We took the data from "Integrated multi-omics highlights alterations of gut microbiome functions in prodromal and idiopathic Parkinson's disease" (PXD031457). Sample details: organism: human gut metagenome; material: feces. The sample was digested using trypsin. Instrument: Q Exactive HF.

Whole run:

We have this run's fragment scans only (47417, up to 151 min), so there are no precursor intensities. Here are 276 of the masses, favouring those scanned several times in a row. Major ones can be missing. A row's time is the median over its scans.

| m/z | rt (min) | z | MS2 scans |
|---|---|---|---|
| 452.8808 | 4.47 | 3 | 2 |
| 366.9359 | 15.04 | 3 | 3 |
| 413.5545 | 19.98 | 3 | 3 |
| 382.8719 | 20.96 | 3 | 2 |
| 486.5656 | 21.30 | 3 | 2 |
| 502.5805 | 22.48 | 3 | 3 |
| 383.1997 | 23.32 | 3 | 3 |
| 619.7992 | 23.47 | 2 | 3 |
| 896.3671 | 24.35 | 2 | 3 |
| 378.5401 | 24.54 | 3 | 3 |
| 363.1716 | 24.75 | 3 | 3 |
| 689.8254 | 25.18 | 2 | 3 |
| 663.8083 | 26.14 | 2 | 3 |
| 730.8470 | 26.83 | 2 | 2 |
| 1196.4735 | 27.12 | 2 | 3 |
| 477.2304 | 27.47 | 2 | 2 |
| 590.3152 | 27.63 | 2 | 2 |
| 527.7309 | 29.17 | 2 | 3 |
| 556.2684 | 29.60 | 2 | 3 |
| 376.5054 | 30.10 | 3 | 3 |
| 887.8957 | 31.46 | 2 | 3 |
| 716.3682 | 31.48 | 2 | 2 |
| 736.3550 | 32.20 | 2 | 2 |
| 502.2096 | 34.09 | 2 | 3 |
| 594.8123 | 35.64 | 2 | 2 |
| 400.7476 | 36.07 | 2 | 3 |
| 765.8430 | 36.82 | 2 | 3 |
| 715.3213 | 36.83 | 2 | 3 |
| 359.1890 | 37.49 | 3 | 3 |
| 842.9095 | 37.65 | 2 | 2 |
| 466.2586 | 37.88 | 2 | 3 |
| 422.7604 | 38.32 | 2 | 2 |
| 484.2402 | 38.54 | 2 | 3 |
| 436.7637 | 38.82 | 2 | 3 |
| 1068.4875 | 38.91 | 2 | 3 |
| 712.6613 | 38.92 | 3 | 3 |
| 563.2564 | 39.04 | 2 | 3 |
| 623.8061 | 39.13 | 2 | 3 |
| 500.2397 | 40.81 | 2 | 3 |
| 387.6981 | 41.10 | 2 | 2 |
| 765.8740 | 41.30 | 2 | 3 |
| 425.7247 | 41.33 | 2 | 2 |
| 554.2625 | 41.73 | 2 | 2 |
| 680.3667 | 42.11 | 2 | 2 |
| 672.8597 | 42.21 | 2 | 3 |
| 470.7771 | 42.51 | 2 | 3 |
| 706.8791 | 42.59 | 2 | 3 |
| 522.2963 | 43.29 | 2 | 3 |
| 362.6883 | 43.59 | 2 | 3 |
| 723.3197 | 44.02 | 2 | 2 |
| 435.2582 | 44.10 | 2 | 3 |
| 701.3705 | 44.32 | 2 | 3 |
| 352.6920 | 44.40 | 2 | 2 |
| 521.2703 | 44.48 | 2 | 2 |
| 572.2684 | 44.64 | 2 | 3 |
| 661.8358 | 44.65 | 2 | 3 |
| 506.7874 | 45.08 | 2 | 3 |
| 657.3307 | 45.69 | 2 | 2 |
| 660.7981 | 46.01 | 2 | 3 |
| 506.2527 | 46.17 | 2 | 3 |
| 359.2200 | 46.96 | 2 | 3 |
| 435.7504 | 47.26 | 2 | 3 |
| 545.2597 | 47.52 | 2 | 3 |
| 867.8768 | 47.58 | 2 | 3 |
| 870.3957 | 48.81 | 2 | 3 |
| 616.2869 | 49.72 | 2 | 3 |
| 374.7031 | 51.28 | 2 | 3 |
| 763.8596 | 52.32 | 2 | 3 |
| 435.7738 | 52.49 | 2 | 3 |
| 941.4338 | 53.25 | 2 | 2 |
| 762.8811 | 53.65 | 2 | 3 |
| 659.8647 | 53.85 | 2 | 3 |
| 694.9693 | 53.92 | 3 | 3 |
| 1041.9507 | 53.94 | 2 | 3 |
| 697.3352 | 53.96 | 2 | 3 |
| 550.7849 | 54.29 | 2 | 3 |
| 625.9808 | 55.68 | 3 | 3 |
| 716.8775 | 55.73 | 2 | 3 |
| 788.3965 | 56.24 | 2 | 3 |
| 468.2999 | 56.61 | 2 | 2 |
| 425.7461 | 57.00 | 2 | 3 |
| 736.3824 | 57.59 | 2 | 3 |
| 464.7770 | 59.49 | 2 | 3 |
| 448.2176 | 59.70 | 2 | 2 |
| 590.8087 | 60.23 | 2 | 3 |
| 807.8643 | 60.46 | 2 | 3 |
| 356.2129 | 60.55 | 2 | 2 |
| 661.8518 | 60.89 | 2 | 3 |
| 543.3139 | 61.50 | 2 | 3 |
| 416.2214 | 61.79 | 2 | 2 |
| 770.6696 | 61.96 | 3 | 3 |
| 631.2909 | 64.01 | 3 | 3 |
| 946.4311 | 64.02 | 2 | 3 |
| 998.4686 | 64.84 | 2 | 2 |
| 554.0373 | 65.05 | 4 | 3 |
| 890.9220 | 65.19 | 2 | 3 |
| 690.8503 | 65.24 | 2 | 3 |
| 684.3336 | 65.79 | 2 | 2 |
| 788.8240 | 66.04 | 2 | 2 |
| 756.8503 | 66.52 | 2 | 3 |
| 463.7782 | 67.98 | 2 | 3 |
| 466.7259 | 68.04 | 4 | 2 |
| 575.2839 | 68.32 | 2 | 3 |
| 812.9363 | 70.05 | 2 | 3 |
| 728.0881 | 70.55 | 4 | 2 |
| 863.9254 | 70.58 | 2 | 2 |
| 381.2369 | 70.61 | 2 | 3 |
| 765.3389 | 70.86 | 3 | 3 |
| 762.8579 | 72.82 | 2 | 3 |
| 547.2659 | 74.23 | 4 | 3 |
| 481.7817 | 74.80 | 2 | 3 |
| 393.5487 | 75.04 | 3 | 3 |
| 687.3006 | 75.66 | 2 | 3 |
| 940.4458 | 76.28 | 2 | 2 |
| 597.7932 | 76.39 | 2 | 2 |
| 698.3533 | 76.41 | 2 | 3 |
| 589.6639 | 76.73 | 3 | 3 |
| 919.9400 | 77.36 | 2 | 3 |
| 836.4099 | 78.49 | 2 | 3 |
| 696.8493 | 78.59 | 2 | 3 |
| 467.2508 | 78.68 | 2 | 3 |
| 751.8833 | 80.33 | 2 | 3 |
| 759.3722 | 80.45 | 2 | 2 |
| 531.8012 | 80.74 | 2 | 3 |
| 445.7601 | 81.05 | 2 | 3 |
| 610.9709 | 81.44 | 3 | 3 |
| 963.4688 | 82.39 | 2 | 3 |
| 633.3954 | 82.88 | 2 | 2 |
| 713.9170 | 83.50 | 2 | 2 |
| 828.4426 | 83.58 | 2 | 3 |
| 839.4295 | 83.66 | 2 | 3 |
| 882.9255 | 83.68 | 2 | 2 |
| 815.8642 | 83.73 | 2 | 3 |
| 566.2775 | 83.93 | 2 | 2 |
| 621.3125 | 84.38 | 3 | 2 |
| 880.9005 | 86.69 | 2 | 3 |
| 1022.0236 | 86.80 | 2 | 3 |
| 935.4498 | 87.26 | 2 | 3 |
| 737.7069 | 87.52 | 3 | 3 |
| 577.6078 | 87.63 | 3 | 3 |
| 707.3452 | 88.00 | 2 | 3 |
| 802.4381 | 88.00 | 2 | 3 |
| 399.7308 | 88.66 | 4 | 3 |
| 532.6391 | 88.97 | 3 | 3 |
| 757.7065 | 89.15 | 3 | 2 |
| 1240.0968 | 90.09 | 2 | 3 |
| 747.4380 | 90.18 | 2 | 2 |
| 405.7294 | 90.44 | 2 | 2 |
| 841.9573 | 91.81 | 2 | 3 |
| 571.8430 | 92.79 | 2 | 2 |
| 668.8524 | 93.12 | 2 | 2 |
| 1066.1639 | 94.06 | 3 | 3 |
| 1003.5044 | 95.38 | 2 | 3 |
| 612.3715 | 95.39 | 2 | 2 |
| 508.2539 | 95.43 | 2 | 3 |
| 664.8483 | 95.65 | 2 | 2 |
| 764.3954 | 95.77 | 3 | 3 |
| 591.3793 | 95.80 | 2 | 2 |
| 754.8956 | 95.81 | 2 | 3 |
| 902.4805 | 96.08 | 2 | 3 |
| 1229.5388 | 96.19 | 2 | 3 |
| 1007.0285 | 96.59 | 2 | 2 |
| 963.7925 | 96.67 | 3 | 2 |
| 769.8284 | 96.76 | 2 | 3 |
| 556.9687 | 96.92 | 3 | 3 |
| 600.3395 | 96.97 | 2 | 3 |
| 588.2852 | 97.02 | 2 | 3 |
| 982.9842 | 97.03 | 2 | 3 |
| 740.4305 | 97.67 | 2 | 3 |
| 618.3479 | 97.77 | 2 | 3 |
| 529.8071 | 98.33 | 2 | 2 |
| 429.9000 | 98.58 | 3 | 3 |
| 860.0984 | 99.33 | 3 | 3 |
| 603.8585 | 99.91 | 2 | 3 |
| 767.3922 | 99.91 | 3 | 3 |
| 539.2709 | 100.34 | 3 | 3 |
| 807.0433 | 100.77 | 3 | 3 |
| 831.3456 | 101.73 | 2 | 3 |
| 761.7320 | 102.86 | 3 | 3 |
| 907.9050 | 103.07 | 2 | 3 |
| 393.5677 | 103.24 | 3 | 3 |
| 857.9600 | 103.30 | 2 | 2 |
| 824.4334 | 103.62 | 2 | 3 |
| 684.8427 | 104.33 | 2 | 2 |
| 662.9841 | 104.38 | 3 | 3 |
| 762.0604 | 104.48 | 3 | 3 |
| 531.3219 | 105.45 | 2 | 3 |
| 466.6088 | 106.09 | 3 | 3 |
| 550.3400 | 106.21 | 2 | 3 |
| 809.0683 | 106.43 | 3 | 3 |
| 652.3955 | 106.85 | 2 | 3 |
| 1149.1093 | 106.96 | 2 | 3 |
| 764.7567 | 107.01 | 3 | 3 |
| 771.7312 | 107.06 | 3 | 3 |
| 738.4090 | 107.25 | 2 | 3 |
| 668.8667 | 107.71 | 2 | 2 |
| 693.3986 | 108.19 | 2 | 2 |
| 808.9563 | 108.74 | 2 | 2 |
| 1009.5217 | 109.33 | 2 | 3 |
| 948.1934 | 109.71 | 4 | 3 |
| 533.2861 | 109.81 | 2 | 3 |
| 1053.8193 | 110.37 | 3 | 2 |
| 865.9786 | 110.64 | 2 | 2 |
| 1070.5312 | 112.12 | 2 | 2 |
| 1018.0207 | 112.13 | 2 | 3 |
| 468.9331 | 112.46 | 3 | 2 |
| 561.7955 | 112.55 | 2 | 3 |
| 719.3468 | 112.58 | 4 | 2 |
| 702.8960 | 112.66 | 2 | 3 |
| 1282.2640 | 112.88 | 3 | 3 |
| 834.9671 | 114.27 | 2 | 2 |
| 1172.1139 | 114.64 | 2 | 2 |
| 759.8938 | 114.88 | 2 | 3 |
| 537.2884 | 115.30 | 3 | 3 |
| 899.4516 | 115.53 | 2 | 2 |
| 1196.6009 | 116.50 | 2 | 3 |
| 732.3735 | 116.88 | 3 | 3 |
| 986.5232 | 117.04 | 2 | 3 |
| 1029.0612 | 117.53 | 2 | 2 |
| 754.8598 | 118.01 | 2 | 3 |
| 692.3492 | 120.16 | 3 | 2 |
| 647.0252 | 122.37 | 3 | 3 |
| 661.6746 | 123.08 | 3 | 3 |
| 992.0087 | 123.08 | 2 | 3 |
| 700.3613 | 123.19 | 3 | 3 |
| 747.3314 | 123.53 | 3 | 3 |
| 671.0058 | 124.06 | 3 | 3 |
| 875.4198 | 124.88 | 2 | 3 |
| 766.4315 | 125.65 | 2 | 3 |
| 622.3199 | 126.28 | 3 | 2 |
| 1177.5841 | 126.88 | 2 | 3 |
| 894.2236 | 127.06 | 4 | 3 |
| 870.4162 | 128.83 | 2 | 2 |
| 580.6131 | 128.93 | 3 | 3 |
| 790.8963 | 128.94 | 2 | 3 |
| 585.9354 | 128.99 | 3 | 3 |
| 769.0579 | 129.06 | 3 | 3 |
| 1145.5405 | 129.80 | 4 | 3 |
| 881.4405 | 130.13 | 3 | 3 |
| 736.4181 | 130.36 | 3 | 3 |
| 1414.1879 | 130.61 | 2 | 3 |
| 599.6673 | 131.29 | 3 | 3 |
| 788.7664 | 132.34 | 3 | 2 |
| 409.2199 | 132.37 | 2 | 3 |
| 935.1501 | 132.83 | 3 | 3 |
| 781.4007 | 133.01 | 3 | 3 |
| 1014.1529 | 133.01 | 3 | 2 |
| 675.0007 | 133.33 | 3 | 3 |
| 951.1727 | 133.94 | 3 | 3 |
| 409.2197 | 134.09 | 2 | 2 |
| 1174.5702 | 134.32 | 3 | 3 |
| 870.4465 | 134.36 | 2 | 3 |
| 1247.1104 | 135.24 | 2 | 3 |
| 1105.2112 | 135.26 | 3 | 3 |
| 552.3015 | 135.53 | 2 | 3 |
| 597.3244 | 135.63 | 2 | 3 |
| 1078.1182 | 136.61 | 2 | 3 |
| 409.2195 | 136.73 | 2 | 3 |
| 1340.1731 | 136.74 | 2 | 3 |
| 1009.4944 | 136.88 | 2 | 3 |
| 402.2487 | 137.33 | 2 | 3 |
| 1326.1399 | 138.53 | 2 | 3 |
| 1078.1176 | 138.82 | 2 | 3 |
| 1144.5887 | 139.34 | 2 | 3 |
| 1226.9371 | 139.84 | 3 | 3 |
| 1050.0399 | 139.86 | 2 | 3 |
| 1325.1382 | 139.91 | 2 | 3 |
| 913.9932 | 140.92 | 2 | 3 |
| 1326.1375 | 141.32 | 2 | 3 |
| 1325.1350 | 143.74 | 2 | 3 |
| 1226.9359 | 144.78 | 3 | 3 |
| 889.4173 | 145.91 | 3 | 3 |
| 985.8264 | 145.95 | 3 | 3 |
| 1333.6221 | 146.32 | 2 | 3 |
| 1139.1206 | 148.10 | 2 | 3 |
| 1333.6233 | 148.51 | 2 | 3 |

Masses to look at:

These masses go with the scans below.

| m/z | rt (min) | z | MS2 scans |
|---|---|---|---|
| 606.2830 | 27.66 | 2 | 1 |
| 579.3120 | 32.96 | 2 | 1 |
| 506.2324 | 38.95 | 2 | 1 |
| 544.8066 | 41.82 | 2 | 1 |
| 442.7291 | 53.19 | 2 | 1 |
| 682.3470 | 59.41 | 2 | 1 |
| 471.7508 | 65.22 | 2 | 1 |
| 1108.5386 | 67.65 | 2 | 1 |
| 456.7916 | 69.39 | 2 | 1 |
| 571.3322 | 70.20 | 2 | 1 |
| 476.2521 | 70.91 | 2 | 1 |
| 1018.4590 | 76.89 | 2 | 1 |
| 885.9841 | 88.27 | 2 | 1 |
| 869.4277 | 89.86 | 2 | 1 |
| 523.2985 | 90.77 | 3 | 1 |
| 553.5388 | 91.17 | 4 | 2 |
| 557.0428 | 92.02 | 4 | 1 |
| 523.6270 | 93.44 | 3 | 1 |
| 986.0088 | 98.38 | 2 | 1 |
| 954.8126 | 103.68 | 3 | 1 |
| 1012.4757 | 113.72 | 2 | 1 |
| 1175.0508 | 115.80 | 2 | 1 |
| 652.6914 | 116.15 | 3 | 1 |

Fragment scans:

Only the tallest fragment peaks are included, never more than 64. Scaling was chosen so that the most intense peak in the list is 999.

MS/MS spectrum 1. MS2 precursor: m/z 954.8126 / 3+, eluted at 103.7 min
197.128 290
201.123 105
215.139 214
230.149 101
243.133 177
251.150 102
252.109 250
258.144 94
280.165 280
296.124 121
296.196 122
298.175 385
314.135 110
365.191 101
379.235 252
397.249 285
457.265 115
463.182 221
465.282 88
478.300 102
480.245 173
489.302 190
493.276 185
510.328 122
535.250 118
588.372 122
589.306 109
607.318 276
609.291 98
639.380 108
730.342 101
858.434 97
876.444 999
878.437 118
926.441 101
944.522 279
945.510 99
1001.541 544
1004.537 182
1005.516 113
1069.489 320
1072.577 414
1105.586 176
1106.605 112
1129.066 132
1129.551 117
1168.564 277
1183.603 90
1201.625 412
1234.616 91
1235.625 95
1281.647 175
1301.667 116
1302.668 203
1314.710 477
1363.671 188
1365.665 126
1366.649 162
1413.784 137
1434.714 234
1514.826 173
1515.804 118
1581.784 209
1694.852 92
Explained peaks:
a2: 215.139
b2: 243.133
y2-H2O: 258.144
internal LHN: 365.191
internal PSYD: 463.182
a4: 465.282
y4: 480.245
b4: 493.276
b9^2+: 535.250
b5-H2O: 589.306
b5: 607.318
y5: 609.291
y8-H2O: 858.434
y8: 876.444
y9: 1004.537
b9: 1069.489
y10: 1105.586
b10: 1168.564
y11: 1234.616
y11 13C: 1235.625
b11: 1281.647
y12: 1363.671
y13: 1434.714
y14: 1581.784
y15: 1694.852
Best match: E(me)VLHNPSYDVLFAEETKPGLEGFEK
How sure: highly likely, 85%
Other possibilities: none of these [less likely, 15%]

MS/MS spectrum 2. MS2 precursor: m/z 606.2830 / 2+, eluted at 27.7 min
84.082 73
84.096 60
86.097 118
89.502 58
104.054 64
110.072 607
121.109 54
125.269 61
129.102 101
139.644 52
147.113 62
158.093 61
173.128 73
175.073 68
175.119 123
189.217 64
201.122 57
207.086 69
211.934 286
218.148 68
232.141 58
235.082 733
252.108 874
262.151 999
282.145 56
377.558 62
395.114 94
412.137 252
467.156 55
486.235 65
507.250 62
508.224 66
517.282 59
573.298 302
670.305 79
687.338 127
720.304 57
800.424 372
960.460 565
Explained peaks:
imm(L/I): 86.097
imm(H): 110.072
y1-NH3: 158.093
y1: 175.119
b2-NH3: 235.082
b2: 252.108
y2: 262.151
b3-NH3: 395.114
b3: 412.137
y5: 573.298
y6-NH3: 670.305
y6: 687.338
y7: 800.424
y8: 960.460
Best match: NHC(cam)INPVDSR
How sure: almost certain, 99%

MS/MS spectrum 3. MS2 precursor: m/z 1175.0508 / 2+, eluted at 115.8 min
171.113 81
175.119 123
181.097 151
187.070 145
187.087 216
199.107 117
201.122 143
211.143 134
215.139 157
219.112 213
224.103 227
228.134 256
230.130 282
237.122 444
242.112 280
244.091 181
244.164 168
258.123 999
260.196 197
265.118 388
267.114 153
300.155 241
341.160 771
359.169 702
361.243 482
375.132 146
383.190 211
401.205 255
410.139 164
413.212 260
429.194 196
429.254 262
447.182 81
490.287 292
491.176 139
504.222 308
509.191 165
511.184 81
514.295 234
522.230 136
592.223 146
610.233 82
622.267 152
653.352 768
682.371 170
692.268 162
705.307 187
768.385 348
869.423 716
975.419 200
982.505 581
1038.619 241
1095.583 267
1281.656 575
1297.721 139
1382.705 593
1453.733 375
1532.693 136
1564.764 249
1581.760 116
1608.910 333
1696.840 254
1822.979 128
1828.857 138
Explained peaks: no ion series assigned
Best match: not identified

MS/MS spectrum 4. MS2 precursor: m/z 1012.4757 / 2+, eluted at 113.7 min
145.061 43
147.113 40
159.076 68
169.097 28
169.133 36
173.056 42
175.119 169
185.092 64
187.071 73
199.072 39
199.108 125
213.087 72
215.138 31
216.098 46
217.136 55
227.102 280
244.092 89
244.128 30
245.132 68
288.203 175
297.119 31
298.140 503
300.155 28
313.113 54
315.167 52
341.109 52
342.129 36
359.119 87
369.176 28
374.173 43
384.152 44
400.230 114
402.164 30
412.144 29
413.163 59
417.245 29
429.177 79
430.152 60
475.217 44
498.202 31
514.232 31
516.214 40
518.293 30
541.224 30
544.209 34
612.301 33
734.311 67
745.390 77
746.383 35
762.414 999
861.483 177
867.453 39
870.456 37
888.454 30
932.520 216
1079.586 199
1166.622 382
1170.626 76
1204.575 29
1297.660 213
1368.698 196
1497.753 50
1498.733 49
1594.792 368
Explained peaks:
internal N(deam)G-CO: 145.061
a2: 159.076
internal AP: 169.097
internal N(deam)G: 173.056
y1: 175.119
b2: 187.071
internal PE-CO: 199.108
internal PE: 227.102
internal AN(deam)G: 244.092
y2: 288.203
internal APE: 298.140
b4-H2O: 341.109
b4: 359.119
internal APEA: 369.176
a5: 402.164
b5-H2O: 412.144
y3: 417.245
internal PEAM: 429.177
b5: 430.152
internal PFTE: 475.217
internal PEAMS: 516.214
y4: 518.293
y6-NH3: 745.390
y6: 762.414
y7: 861.483
y8: 932.520
y9: 1079.586
y10: 1166.622
y11: 1297.660
y12: 1368.698
y14: 1594.792
Best match: DAN(deam)GAPEAMSFAVPFTELR
How sure: almost certain, 98%

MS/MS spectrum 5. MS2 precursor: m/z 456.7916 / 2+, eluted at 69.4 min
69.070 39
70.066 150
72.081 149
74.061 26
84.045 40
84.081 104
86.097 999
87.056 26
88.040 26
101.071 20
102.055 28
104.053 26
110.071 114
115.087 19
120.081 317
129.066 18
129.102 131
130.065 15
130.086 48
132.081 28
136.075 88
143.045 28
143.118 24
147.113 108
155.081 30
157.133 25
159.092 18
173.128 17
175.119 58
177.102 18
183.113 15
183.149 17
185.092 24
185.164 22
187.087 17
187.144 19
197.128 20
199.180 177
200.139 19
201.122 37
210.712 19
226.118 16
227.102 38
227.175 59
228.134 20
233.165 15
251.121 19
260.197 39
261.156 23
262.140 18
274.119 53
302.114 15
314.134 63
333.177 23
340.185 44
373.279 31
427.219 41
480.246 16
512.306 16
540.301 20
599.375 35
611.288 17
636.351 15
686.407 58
Explained peaks:
imm(P): 70.066
imm(E-H2O): 84.045
imm(K-NH3): 84.081
imm(L/I): 86.097
imm(E): 102.055
y1-H2O: 129.102
y1-NH3: 130.086
y1: 147.113
internal LS-CO: 173.128
internal LS-H2O: 183.113
internal SP: 185.092
a2: 199.180
internal LS: 201.122
internal PE: 227.102
b2: 227.175
y2: 260.197
internal SPE: 314.134
internal PEL: 340.185
y3: 373.279
internal LSPE: 427.219
a5: 512.306
b5: 540.301
y5: 599.375
y6: 686.407
Best match: ILSPELLK
How sure: more likely than not, 70%
Other possibilities: none of these [less likely, 30%]

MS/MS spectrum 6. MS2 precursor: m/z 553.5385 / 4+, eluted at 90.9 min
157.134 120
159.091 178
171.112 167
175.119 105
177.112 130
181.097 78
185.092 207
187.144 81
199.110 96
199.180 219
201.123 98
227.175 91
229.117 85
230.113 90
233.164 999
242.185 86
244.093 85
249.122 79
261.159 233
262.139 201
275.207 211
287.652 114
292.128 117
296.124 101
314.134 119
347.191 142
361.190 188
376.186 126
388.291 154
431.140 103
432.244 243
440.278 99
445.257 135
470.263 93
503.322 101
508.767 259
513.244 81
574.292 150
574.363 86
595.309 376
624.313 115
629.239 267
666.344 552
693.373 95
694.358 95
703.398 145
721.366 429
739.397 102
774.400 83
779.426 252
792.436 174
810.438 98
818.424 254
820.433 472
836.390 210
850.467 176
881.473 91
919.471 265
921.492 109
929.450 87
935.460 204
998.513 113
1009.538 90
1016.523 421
Explained peaks:
a2: 233.164
b2: 261.159
y2: 275.207
internal PTD-H2O: 296.124
internal PTD: 314.134
b3: 376.186
y3: 388.291
internal DEAD: 431.140
internal PPLH: 445.257
y4: 503.322
y9^2+: 508.767
internal HEFV: 513.244
internal PLHEF: 624.313
internal PTDEAD: 629.239
y6: 703.398
internal PPLHEF: 721.366
a7: 792.436
y7: 818.424
b7: 820.433
y8: 919.471
y9-H2O: 998.513
y9: 1016.523
Best match: FLDPPLHEFVPTDEADIKK
How sure: almost certain, 99%

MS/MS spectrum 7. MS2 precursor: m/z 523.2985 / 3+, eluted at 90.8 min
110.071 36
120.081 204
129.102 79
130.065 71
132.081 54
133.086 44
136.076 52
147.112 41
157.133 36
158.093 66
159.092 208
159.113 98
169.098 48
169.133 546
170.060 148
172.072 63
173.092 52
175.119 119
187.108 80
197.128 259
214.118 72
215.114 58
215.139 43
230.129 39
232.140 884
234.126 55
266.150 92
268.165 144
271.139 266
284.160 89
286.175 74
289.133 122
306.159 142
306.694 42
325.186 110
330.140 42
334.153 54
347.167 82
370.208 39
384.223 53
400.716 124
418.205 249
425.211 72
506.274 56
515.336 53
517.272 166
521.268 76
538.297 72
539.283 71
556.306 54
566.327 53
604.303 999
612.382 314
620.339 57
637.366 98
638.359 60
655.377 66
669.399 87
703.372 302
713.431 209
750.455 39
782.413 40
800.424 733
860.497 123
Explained peaks:
y1-NH3: 158.093
internal VS-CO: 159.113
internal VS-H2O: 169.098
internal PV-CO: 169.133
internal NG: 172.072
internal TA: 173.092
y1: 175.119
internal VS: 187.108
internal PV: 197.128
b2: 214.118
y2-NH3: 215.114
internal LT: 215.139
y2: 232.140
internal PVS-H2O: 266.150
internal LTA-H2O: 268.165
b3: 271.139
internal PVS: 284.160
internal LTA: 286.175
y3-NH3: 330.140
y3: 347.167
b4: 370.208
internal NGVL: 384.223
y8^2+: 400.716
y4: 418.205
y5: 517.272
b6-H2O: 566.327
y6: 604.303
b7-H2O: 637.366
b7: 655.377
y7: 703.372
b8-H2O: 750.455
y8-H2O: 782.413
y8: 800.424
Best match: VNGVLTALPVSVADGR
How sure: almost certain, 99%

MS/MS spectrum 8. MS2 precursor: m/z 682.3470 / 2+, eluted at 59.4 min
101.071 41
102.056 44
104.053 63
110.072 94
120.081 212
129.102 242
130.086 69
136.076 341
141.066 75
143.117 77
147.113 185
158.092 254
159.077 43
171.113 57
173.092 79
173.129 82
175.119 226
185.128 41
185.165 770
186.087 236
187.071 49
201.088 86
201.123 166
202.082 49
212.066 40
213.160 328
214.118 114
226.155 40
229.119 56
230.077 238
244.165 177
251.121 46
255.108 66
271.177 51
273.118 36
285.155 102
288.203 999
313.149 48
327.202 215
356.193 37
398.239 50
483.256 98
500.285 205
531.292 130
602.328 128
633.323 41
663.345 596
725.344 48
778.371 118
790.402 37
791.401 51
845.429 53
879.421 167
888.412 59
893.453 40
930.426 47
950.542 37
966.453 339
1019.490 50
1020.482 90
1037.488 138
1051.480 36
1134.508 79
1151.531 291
Explained peaks:
imm(Y): 136.076
internal AS-H2O: 141.066
y1-NH3: 158.092
internal AS: 159.077
y1: 175.119
a2: 185.165
internal NA: 186.087
internal DL-CO: 201.123
b2: 213.160
internal VN: 214.118
internal DL: 229.119
internal NAS-H2O: 255.108
y2-NH3: 271.177
internal NAS: 273.118
internal VNA: 285.155
y2: 288.203
b3: 327.202
b4: 398.239
y4-NH3: 483.256
y4: 500.285
y5: 663.345
y6: 778.371
y7: 879.421
y8: 966.453
y9: 1037.488
y10-NH3: 1134.508
y10: 1151.531
Best match: LVNASTDYPDLR
How sure: almost certain, 99%

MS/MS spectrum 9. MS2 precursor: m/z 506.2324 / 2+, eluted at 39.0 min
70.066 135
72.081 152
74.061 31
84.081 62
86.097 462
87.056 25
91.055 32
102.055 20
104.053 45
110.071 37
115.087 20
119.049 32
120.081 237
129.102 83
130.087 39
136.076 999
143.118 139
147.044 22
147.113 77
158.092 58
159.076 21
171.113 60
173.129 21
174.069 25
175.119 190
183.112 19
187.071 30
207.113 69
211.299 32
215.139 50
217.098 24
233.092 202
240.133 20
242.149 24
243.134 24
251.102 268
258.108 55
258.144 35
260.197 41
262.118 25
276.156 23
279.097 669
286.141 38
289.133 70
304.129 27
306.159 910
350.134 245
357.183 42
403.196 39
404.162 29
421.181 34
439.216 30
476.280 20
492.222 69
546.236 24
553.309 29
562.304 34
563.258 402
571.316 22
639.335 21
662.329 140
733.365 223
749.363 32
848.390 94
Explained peaks:
imm(V): 72.081
imm(M): 104.053
imm(Y): 136.076
internal AV-CO: 143.118
y1-NH3: 158.092
internal DA-CO: 159.076
internal AV: 171.113
y1: 175.119
internal DA: 187.071
internal AVA: 242.149
a2: 251.102
internal AAD: 258.108
b2: 279.097
internal DAV: 286.141
y2-NH3: 289.133
y2: 306.159
b3: 350.134
y3-NH3: 404.162
y3: 421.181
y4: 492.222
y5-NH3: 546.236
y5: 563.258
y6: 662.329
y7: 733.365
y8: 848.390
Best match: YDAVAADMR
How sure: almost certain, 99%

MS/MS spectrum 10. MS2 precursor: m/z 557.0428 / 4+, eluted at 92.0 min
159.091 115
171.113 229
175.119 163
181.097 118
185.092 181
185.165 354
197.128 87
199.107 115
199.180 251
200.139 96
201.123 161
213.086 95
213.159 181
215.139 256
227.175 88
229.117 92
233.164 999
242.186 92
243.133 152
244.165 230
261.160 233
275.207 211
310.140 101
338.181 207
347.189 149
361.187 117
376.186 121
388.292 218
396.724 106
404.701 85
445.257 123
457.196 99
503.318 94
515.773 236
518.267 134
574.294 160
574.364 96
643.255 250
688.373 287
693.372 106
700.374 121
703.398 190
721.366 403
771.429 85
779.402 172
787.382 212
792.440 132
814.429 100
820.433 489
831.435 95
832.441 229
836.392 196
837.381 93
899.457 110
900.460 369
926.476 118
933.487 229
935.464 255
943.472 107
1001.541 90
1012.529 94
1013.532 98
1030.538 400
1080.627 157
Explained peaks: no ion series assigned
Best match: none found

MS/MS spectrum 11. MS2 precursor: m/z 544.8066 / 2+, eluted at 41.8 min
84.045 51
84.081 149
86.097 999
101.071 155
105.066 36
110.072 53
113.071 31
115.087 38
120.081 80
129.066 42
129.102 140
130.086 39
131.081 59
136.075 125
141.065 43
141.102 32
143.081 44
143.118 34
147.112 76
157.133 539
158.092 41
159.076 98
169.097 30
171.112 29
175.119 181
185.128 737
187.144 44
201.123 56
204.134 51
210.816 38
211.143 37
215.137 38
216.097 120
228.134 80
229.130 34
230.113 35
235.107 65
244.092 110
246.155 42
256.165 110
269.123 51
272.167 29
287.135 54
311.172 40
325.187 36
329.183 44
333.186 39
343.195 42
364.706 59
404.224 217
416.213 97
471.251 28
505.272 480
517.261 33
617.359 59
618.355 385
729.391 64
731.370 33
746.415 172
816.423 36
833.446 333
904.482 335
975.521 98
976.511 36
Explained peaks:
imm(Q-NH3): 84.045
imm(L/I): 86.097
imm(Q): 101.071
internal AA-CO: 115.087
internal AS-CO: 131.081
internal AS-H2O: 141.065
internal AA: 143.081
a2: 157.133
y1-NH3: 158.092
internal AS: 159.076
y1: 175.119
b2: 185.128
internal LT-CO: 187.144
internal LT: 215.137
internal SQ: 216.097
y2-NH3: 229.130
internal AAS: 230.113
y2: 246.155
b3: 256.165
internal ASQ-H2O: 269.123
internal ASQ: 287.135
internal SQL-H2O: 311.172
b4-H2O: 325.187
internal SQL: 329.183
b4: 343.195
y7-H2O^2+: 364.706
y4: 404.224
b5: 471.251
y5: 505.272
y6: 618.355
y7-NH3: 729.391
y7: 746.415
y8-NH3: 816.423
y8: 833.446
y9: 904.482
y10: 975.521
Best match: LAASQLTGTAR
How sure: almost certain, 99%

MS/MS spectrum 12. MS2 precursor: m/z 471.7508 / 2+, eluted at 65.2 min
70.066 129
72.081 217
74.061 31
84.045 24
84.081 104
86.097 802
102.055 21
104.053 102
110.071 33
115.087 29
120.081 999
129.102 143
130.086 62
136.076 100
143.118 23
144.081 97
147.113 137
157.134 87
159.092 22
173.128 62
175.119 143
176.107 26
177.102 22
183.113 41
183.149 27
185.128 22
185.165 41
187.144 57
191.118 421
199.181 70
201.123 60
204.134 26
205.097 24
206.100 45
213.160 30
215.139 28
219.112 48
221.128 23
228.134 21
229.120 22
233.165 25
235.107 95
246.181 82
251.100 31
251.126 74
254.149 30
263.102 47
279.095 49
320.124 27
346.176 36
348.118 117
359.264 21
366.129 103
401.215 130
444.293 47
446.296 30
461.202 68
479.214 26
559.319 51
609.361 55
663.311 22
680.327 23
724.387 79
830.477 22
Explained peaks:
imm(V): 72.081
imm(K-NH3): 84.081
imm(L/I): 86.097
imm(F): 120.081
y1-H2O: 129.102
y1-NH3: 130.086
imm(Y): 136.076
y1: 147.113
internal SL-CO: 173.128
internal SL-H2O: 183.113
internal LV-CO: 185.165
a2: 191.118
internal SL: 201.123
internal LV: 213.160
y4-NH3^2+: 215.139
b2: 219.112
internal FD-CO: 235.107
y2: 246.181
internal FD: 263.102
internal DY: 279.095
internal DYS-H2O: 348.118
y3: 359.264
internal DYS: 366.129
y4: 446.296
internal DYSL: 479.214
y5: 609.361
y6: 724.387
Best match: AFDYSLVK
How sure: almost certain, 99%

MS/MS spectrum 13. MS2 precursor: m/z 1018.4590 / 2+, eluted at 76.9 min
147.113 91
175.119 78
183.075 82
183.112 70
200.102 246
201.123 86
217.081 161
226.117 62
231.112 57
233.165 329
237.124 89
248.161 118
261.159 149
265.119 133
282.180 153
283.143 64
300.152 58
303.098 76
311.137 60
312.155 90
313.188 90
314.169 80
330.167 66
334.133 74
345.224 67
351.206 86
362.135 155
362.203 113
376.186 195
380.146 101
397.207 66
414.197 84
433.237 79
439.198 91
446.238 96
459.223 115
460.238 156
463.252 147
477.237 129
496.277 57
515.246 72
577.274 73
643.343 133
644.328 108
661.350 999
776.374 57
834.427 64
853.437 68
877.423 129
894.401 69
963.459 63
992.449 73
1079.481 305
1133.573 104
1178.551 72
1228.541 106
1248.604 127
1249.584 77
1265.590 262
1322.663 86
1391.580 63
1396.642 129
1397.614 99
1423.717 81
Explained peaks:
y1: 147.113
internal DT: 217.081
a2: 233.165
internal TY-CO: 237.124
y2: 248.161
b2: 261.159
internal TY: 265.119
internal PTT: 300.152
internal LDT-H2O: 312.155
internal LDT: 330.167
internal DTY-H2O: 362.135
y3: 362.203
b3: 376.186
internal DTY: 380.146
internal PTTN: 414.197
b4-H2O: 459.223
y4: 463.252
b4: 477.237
internal PTTNT: 515.246
y6-H2O: 643.343
y6-NH3: 644.328
y6: 661.350
y7: 776.374
y8: 877.423
y9: 992.449
y10: 1079.481
y11: 1178.551
y12: 1265.590
y13: 1396.642
Best match: FLDTYMSVSDTDPTTNTK
How sure: almost certain, 99%

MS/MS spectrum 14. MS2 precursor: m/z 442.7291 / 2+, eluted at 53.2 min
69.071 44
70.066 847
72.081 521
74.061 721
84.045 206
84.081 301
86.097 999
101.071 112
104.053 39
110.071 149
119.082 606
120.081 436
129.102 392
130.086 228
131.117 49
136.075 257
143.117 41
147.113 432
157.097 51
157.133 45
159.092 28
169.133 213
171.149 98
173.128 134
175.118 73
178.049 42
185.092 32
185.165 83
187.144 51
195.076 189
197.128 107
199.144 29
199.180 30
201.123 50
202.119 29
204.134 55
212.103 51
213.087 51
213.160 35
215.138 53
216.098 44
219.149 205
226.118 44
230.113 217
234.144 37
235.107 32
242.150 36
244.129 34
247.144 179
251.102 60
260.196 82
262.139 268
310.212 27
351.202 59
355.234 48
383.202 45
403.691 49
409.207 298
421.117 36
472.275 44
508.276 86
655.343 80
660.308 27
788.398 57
Explained peaks:
imm(V): 72.081
a1: 74.061
imm(Q-NH3): 84.045
imm(K-NH3): 84.081
imm(Q): 101.071
imm(F): 120.081
y1-H2O: 129.102
y1-NH3: 130.086
y1: 147.113
a2: 202.119
b2-H2O: 212.103
b2-NH3: 213.087
b2: 230.113
y2-H2O: 244.129
y2: 262.139
y6-H2O^2+: 383.202
y3: 409.207
y4: 508.276
y5: 655.343
Best match: TQFVFDK
How sure: highly likely, 90%

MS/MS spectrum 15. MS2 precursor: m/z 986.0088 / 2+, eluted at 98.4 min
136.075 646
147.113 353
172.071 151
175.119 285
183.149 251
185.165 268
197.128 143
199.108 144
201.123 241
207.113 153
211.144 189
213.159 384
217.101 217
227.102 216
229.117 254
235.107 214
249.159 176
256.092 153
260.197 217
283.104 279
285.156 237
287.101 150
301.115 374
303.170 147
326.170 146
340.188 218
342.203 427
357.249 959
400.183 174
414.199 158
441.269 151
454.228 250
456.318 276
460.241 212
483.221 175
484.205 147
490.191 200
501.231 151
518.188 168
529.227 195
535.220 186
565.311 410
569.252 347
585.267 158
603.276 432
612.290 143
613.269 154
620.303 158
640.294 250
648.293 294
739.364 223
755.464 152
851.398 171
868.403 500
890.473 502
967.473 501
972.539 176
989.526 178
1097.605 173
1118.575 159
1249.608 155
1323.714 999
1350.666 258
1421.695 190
Explained peaks:
y1: 147.113
a2: 207.113
b2-H2O: 217.101
b2: 235.107
y2: 260.197
internal EGN-H2O: 283.104
internal GNL: 285.156
internal EGN: 301.115
internal EVP: 326.170
internal LPE: 340.188
y3: 357.249
internal NDAV: 400.183
internal EGNL: 414.199
internal NLPE: 454.228
y4: 456.318
b5-NH3: 518.188
b5: 535.220
internal PEIND: 569.252
a6: 620.303
internal PEINDA: 640.294
b6: 648.293
y7: 755.464
y10: 1097.605
y12: 1323.714
Best match: FSEGNLPEINDAVEVPLK
How sure: almost certain, 99%

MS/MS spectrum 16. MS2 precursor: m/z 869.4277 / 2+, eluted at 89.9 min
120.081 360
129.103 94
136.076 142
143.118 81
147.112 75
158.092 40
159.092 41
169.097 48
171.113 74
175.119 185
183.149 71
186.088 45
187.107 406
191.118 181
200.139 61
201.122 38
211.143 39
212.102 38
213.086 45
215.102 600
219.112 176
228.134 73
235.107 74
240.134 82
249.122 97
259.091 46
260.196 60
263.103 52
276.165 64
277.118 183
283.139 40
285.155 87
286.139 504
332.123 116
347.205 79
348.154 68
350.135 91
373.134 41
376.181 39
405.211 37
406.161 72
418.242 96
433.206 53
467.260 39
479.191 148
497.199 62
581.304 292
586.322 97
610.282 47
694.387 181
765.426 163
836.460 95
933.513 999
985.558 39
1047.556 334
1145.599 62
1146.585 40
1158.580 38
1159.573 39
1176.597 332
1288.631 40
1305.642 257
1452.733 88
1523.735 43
Explained peaks:
imm(F): 120.081
imm(Y): 136.076
internal VA-CO: 143.118
y1-NH3: 158.092
internal PA: 169.097
internal VA: 171.113
y1: 175.119
a2: 187.107
internal AF-CO: 191.118
internal NP: 212.102
b2: 215.102
internal AF: 219.112
internal YA: 235.107
internal PAA: 240.134
internal FE-CO: 249.122
internal EE: 259.091
y2: 276.165
internal FE: 277.118
internal NPA: 283.139
b3: 286.139
y3: 347.205
internal AFE: 348.154
internal EEN: 373.134
a4: 405.211
internal FEE: 406.161
y4: 418.242
b4: 433.206
y9^2+: 467.260
y5: 581.304
y6: 694.387
y7: 765.426
y8: 836.460
y9: 933.513
y10: 1047.556
y11-H2O: 1158.580
y11-NH3: 1159.573
y11: 1176.597
y12: 1305.642
y14: 1523.735
Best match: DVAFEENPAAIYAATR
How sure: almost certain, 99%

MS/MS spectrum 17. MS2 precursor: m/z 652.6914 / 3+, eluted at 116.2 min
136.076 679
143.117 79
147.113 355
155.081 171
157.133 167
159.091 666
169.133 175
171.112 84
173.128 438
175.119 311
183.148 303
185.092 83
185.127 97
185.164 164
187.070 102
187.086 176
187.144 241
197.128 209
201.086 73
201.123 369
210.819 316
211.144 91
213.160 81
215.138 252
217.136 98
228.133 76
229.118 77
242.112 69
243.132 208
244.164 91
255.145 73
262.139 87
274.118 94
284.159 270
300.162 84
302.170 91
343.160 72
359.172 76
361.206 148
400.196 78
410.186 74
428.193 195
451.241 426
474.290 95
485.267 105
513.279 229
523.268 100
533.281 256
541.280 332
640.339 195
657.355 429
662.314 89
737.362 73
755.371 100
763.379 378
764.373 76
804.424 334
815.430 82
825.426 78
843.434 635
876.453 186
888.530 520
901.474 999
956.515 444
Explained peaks:
y1: 147.113
imm(W): 159.091
b4-NH3^2+: 185.092
internal PGS: 242.112
y2: 262.139
internal TAW: 359.172
y3: 361.206
internal PGSW: 428.193
y8^2+: 451.241
y4: 474.290
b5: 485.267
internal PGSWLV: 640.339
b7: 657.355
y7: 804.424
b8-H2O: 825.426
b8: 843.434
y8: 901.474
b9: 956.515
Best match: KAEGVTAWLVPGSWLVDK
How sure: almost certain, 99%

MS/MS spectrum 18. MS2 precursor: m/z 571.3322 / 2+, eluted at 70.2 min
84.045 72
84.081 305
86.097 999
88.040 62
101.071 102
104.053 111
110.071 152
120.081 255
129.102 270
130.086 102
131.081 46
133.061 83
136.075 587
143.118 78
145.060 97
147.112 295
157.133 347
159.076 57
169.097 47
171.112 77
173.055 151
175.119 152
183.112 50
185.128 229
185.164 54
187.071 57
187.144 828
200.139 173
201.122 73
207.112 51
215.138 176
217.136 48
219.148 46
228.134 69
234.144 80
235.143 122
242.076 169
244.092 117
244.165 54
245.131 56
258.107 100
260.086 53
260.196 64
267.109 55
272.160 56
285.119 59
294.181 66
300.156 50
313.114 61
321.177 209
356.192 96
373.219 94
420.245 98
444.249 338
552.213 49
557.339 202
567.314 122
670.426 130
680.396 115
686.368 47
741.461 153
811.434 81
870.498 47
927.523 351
Explained peaks:
imm(E-H2O): 84.045
imm(L/I): 86.097
internal LG-CO: 143.118
internal AL-CO: 157.133
internal GE-CO: 159.076
internal AP: 169.097
internal LG: 171.112
y1: 175.119
internal AL: 185.128
internal GE: 187.071
a2: 187.144
b2: 215.138
a3: 244.165
internal GEA: 258.107
b3: 272.160
internal LGE: 300.156
y3-NH3: 356.192
y3: 373.219
y5: 557.339
b6-H2O: 567.314
y6: 670.426
b7-H2O: 680.396
y7: 741.461
y8: 870.498
y9: 927.523
Best match: TLGEALLAPTR
How sure: almost certain, 99%

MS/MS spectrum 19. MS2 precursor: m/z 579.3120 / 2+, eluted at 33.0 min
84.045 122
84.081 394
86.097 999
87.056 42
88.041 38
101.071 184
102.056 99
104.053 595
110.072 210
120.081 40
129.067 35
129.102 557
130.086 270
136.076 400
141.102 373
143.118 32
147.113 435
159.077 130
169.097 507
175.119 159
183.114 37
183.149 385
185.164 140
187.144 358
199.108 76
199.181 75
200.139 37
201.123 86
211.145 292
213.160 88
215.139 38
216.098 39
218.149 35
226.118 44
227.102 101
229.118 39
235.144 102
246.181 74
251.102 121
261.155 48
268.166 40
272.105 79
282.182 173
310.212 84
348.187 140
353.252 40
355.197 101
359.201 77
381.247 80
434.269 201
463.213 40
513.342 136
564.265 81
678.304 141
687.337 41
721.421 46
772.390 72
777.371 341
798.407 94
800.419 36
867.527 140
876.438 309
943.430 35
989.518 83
Explained peaks:
imm(K-NH3): 84.081
imm(L/I): 86.097
imm(N): 87.056
imm(D): 88.041
y1-H2O: 129.102
y1-NH3: 130.086
a2: 141.102
y1: 147.113
b2: 169.097
y2: 261.155
b3: 282.182
internal PIV: 310.212
y3: 348.187
a4: 353.252
b4: 381.247
y4: 463.213
y5: 564.265
y6: 678.304
y7: 777.371
y8: 876.438
y9: 989.518
Best match: APIVVNTDSNK
How sure: almost certain, 99%

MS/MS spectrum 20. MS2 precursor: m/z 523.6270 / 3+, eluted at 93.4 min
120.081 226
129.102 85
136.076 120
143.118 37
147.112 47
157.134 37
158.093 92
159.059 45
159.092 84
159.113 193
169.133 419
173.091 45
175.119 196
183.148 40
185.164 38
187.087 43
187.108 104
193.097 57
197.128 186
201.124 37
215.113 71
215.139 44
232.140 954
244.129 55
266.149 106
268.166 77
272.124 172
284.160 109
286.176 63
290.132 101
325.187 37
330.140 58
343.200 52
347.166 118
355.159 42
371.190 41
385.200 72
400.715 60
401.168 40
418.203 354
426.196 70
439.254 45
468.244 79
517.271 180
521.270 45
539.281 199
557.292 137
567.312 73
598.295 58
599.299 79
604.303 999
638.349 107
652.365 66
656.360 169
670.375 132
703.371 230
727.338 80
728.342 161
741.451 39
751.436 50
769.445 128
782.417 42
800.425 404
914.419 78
Relative to scan 7, this peptide measures about 0.99 Da heavier. The peaks in common include scan 7's y2, y3, y4, y5, y6, y7, y8 and y8^2+. Moved by the same mass: that scan's b3 to 272.124, b4 to 371.190, b7 to 656.360.
Explained peaks:
y1-NH3: 158.093
internal PV-CO: 169.133
internal TA: 173.091
y1: 175.119
a2: 187.108
internal PV: 197.128
y2-NH3: 215.113
internal LT: 215.139
y2: 232.140
a3: 244.129
internal PVS-H2O: 266.149
internal LTA-H2O: 268.166
b3: 272.124
internal PVS: 284.160
internal LTA: 286.176
y3-NH3: 330.140
y3: 347.166
b4: 371.190
y8^2+: 400.715
y4: 418.203
y5: 517.271
b6-H2O: 567.312
y6: 604.303
b7-H2O: 638.349
b7: 656.360
y7: 703.371
a8: 741.451
b8-H2O: 751.436
b8: 769.445
y8-H2O: 782.417
y8: 800.425
Best match: VN(deam)GVLTALPVSVADGR
How sure: almost certain, 98%

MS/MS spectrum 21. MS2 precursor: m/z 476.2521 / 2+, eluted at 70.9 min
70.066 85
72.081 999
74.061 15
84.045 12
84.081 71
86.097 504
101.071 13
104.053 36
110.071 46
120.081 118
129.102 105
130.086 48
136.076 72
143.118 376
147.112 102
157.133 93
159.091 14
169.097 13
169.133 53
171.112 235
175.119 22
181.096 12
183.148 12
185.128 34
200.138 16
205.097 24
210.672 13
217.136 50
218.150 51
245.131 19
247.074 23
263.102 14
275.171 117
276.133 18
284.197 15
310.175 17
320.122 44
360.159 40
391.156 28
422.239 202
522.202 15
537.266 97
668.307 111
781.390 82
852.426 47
Explained peaks:
imm(V): 72.081
imm(K-NH3): 84.081
imm(L/I): 86.097
imm(M): 104.053
imm(F): 120.081
y1-H2O: 129.102
y1-NH3: 130.086
a2: 143.118
y1: 147.112
internal AL-CO: 157.133
b2: 171.112
internal AL: 185.128
y2-H2O: 200.138
internal FG: 205.097
internal LM-CO: 217.136
y2: 218.150
internal LM: 245.131
internal MD: 247.074
internal DF: 263.102
y3: 275.171
internal FGA: 276.133
b3: 284.197
internal DFG: 320.122
internal LMD: 360.159
y4: 422.239
y5: 537.266
y6: 668.307
y7: 781.390
y8: 852.426
Best match: VALMDFGAK
How sure: almost certain, 99%

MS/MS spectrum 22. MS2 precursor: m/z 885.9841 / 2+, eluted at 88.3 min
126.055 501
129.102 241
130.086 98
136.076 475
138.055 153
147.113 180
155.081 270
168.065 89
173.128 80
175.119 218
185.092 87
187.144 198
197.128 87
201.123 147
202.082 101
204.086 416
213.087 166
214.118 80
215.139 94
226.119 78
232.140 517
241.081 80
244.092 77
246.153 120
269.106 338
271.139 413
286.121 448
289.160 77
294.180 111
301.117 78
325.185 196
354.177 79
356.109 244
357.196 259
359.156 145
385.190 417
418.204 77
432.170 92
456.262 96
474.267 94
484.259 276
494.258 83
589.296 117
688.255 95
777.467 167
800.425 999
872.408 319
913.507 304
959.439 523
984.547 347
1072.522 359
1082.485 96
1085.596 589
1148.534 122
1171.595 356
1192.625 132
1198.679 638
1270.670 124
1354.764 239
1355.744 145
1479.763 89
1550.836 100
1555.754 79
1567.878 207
Explained peaks:
HexNAc fragment: 138.055
HexNAc-2H2O: 168.065
y1: 175.119
HexNAc: 204.086
b2: 214.118
y2: 232.140
internal ADG: 244.092
b3: 271.139
y4: 418.204
y10-NH3^2+: 484.259
y8: 800.425
y9: 913.507
y10: 984.547
y11: 1085.596
y12: 1198.679
y14: 1354.764
Y0: 1567.878
Best match: VNGVLTALPVSVADGR plus O-linked sugar of composition HexNAc1 (+203.079 Da), site not determined
How sure: highly likely, 90%

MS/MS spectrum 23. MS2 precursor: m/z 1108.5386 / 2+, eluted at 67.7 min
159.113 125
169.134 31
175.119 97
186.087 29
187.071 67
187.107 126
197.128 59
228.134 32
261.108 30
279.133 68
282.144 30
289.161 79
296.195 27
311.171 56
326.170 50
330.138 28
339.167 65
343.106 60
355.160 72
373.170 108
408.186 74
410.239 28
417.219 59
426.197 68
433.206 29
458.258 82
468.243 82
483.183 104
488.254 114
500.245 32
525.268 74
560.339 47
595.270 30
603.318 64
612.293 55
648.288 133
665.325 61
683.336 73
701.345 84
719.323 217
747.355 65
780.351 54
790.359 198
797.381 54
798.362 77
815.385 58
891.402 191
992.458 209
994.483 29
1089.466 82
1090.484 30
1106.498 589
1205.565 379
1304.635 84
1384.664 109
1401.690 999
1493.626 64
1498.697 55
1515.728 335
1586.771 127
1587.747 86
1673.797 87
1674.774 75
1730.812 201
Explained peaks:
a2: 159.113
internal PV-CO: 169.134
y1: 175.119
internal AN: 186.087
internal EG: 187.071
b2: 187.107
internal PV: 197.128
internal GLG: 228.134
y2: 289.161
internal PVV: 296.195
internal NPV: 311.171
internal GSAN: 330.138
b4-H2O: 355.160
b4: 373.170
internal NPVV: 410.239
y3: 417.219
b5-H2O: 468.243
y4: 488.254
b6-H2O: 525.268
b7-H2O: 612.293
y5: 648.288
b8-H2O: 683.336
b8: 701.345
y6: 719.323
y7: 790.359
b9-H2O: 797.381
b9-NH3: 798.362
b9: 815.385
y8: 891.402
y9: 992.458
b11-NH3: 994.483
y10-NH3: 1089.466
y10: 1106.498
y11: 1205.565
y12: 1304.635
y13-NH3: 1384.664
y13: 1401.690
y14-NH3: 1498.697
y14: 1515.728
y15: 1586.771
y16: 1673.797
y17: 1730.812
Best match: SVEGLGSANPVVNTTAAC(cam)AQNR
How sure: almost certain, 99%

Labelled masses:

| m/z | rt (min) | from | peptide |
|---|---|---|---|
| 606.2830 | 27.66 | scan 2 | NHC(cam)INPVDSR |
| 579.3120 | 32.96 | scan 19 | APIVVNTDSNK |
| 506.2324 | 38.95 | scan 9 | YDAVAADMR |
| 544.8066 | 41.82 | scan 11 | LAASQLTGTAR |
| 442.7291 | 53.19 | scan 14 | TQFVFDK |
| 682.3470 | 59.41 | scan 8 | LVNASTDYPDLR |
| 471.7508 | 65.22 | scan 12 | AFDYSLVK |
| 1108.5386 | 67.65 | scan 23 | SVEGLGSANPVVNTTAAC(cam)AQNR |
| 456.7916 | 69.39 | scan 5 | ILSPELLK (uncertain) |
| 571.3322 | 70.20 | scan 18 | TLGEALLAPTR |
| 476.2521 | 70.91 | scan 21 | VALMDFGAK |
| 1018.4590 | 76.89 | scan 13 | FLDTYMSVSDTDPTTNTK |
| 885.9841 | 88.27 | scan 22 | VNGVLTALPVSVADGR and O-linked sugar of composition HexNAc1 (+203.079 Da), position not fixed by the fragments |
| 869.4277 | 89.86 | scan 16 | DVAFEENPAAIYAATR |
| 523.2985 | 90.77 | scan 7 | VNGVLTALPVSVADGR |
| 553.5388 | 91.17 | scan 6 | FLDPPLHEFVPTDEADIKK |
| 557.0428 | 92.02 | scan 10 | unlabelled |
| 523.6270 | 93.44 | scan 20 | VN(deam)GVLTALPVSVADGR |
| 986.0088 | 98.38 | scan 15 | FSEGNLPEINDAVEVPLK |
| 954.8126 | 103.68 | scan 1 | E(me)VLHNPSYDVLFAEETKPGLEGFEK |
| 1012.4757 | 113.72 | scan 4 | DAN(deam)GAPEAMSFAVPFTELR |
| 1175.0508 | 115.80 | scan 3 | unlabelled |
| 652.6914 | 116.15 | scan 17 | KAEGVTAWLVPGSWLVDK |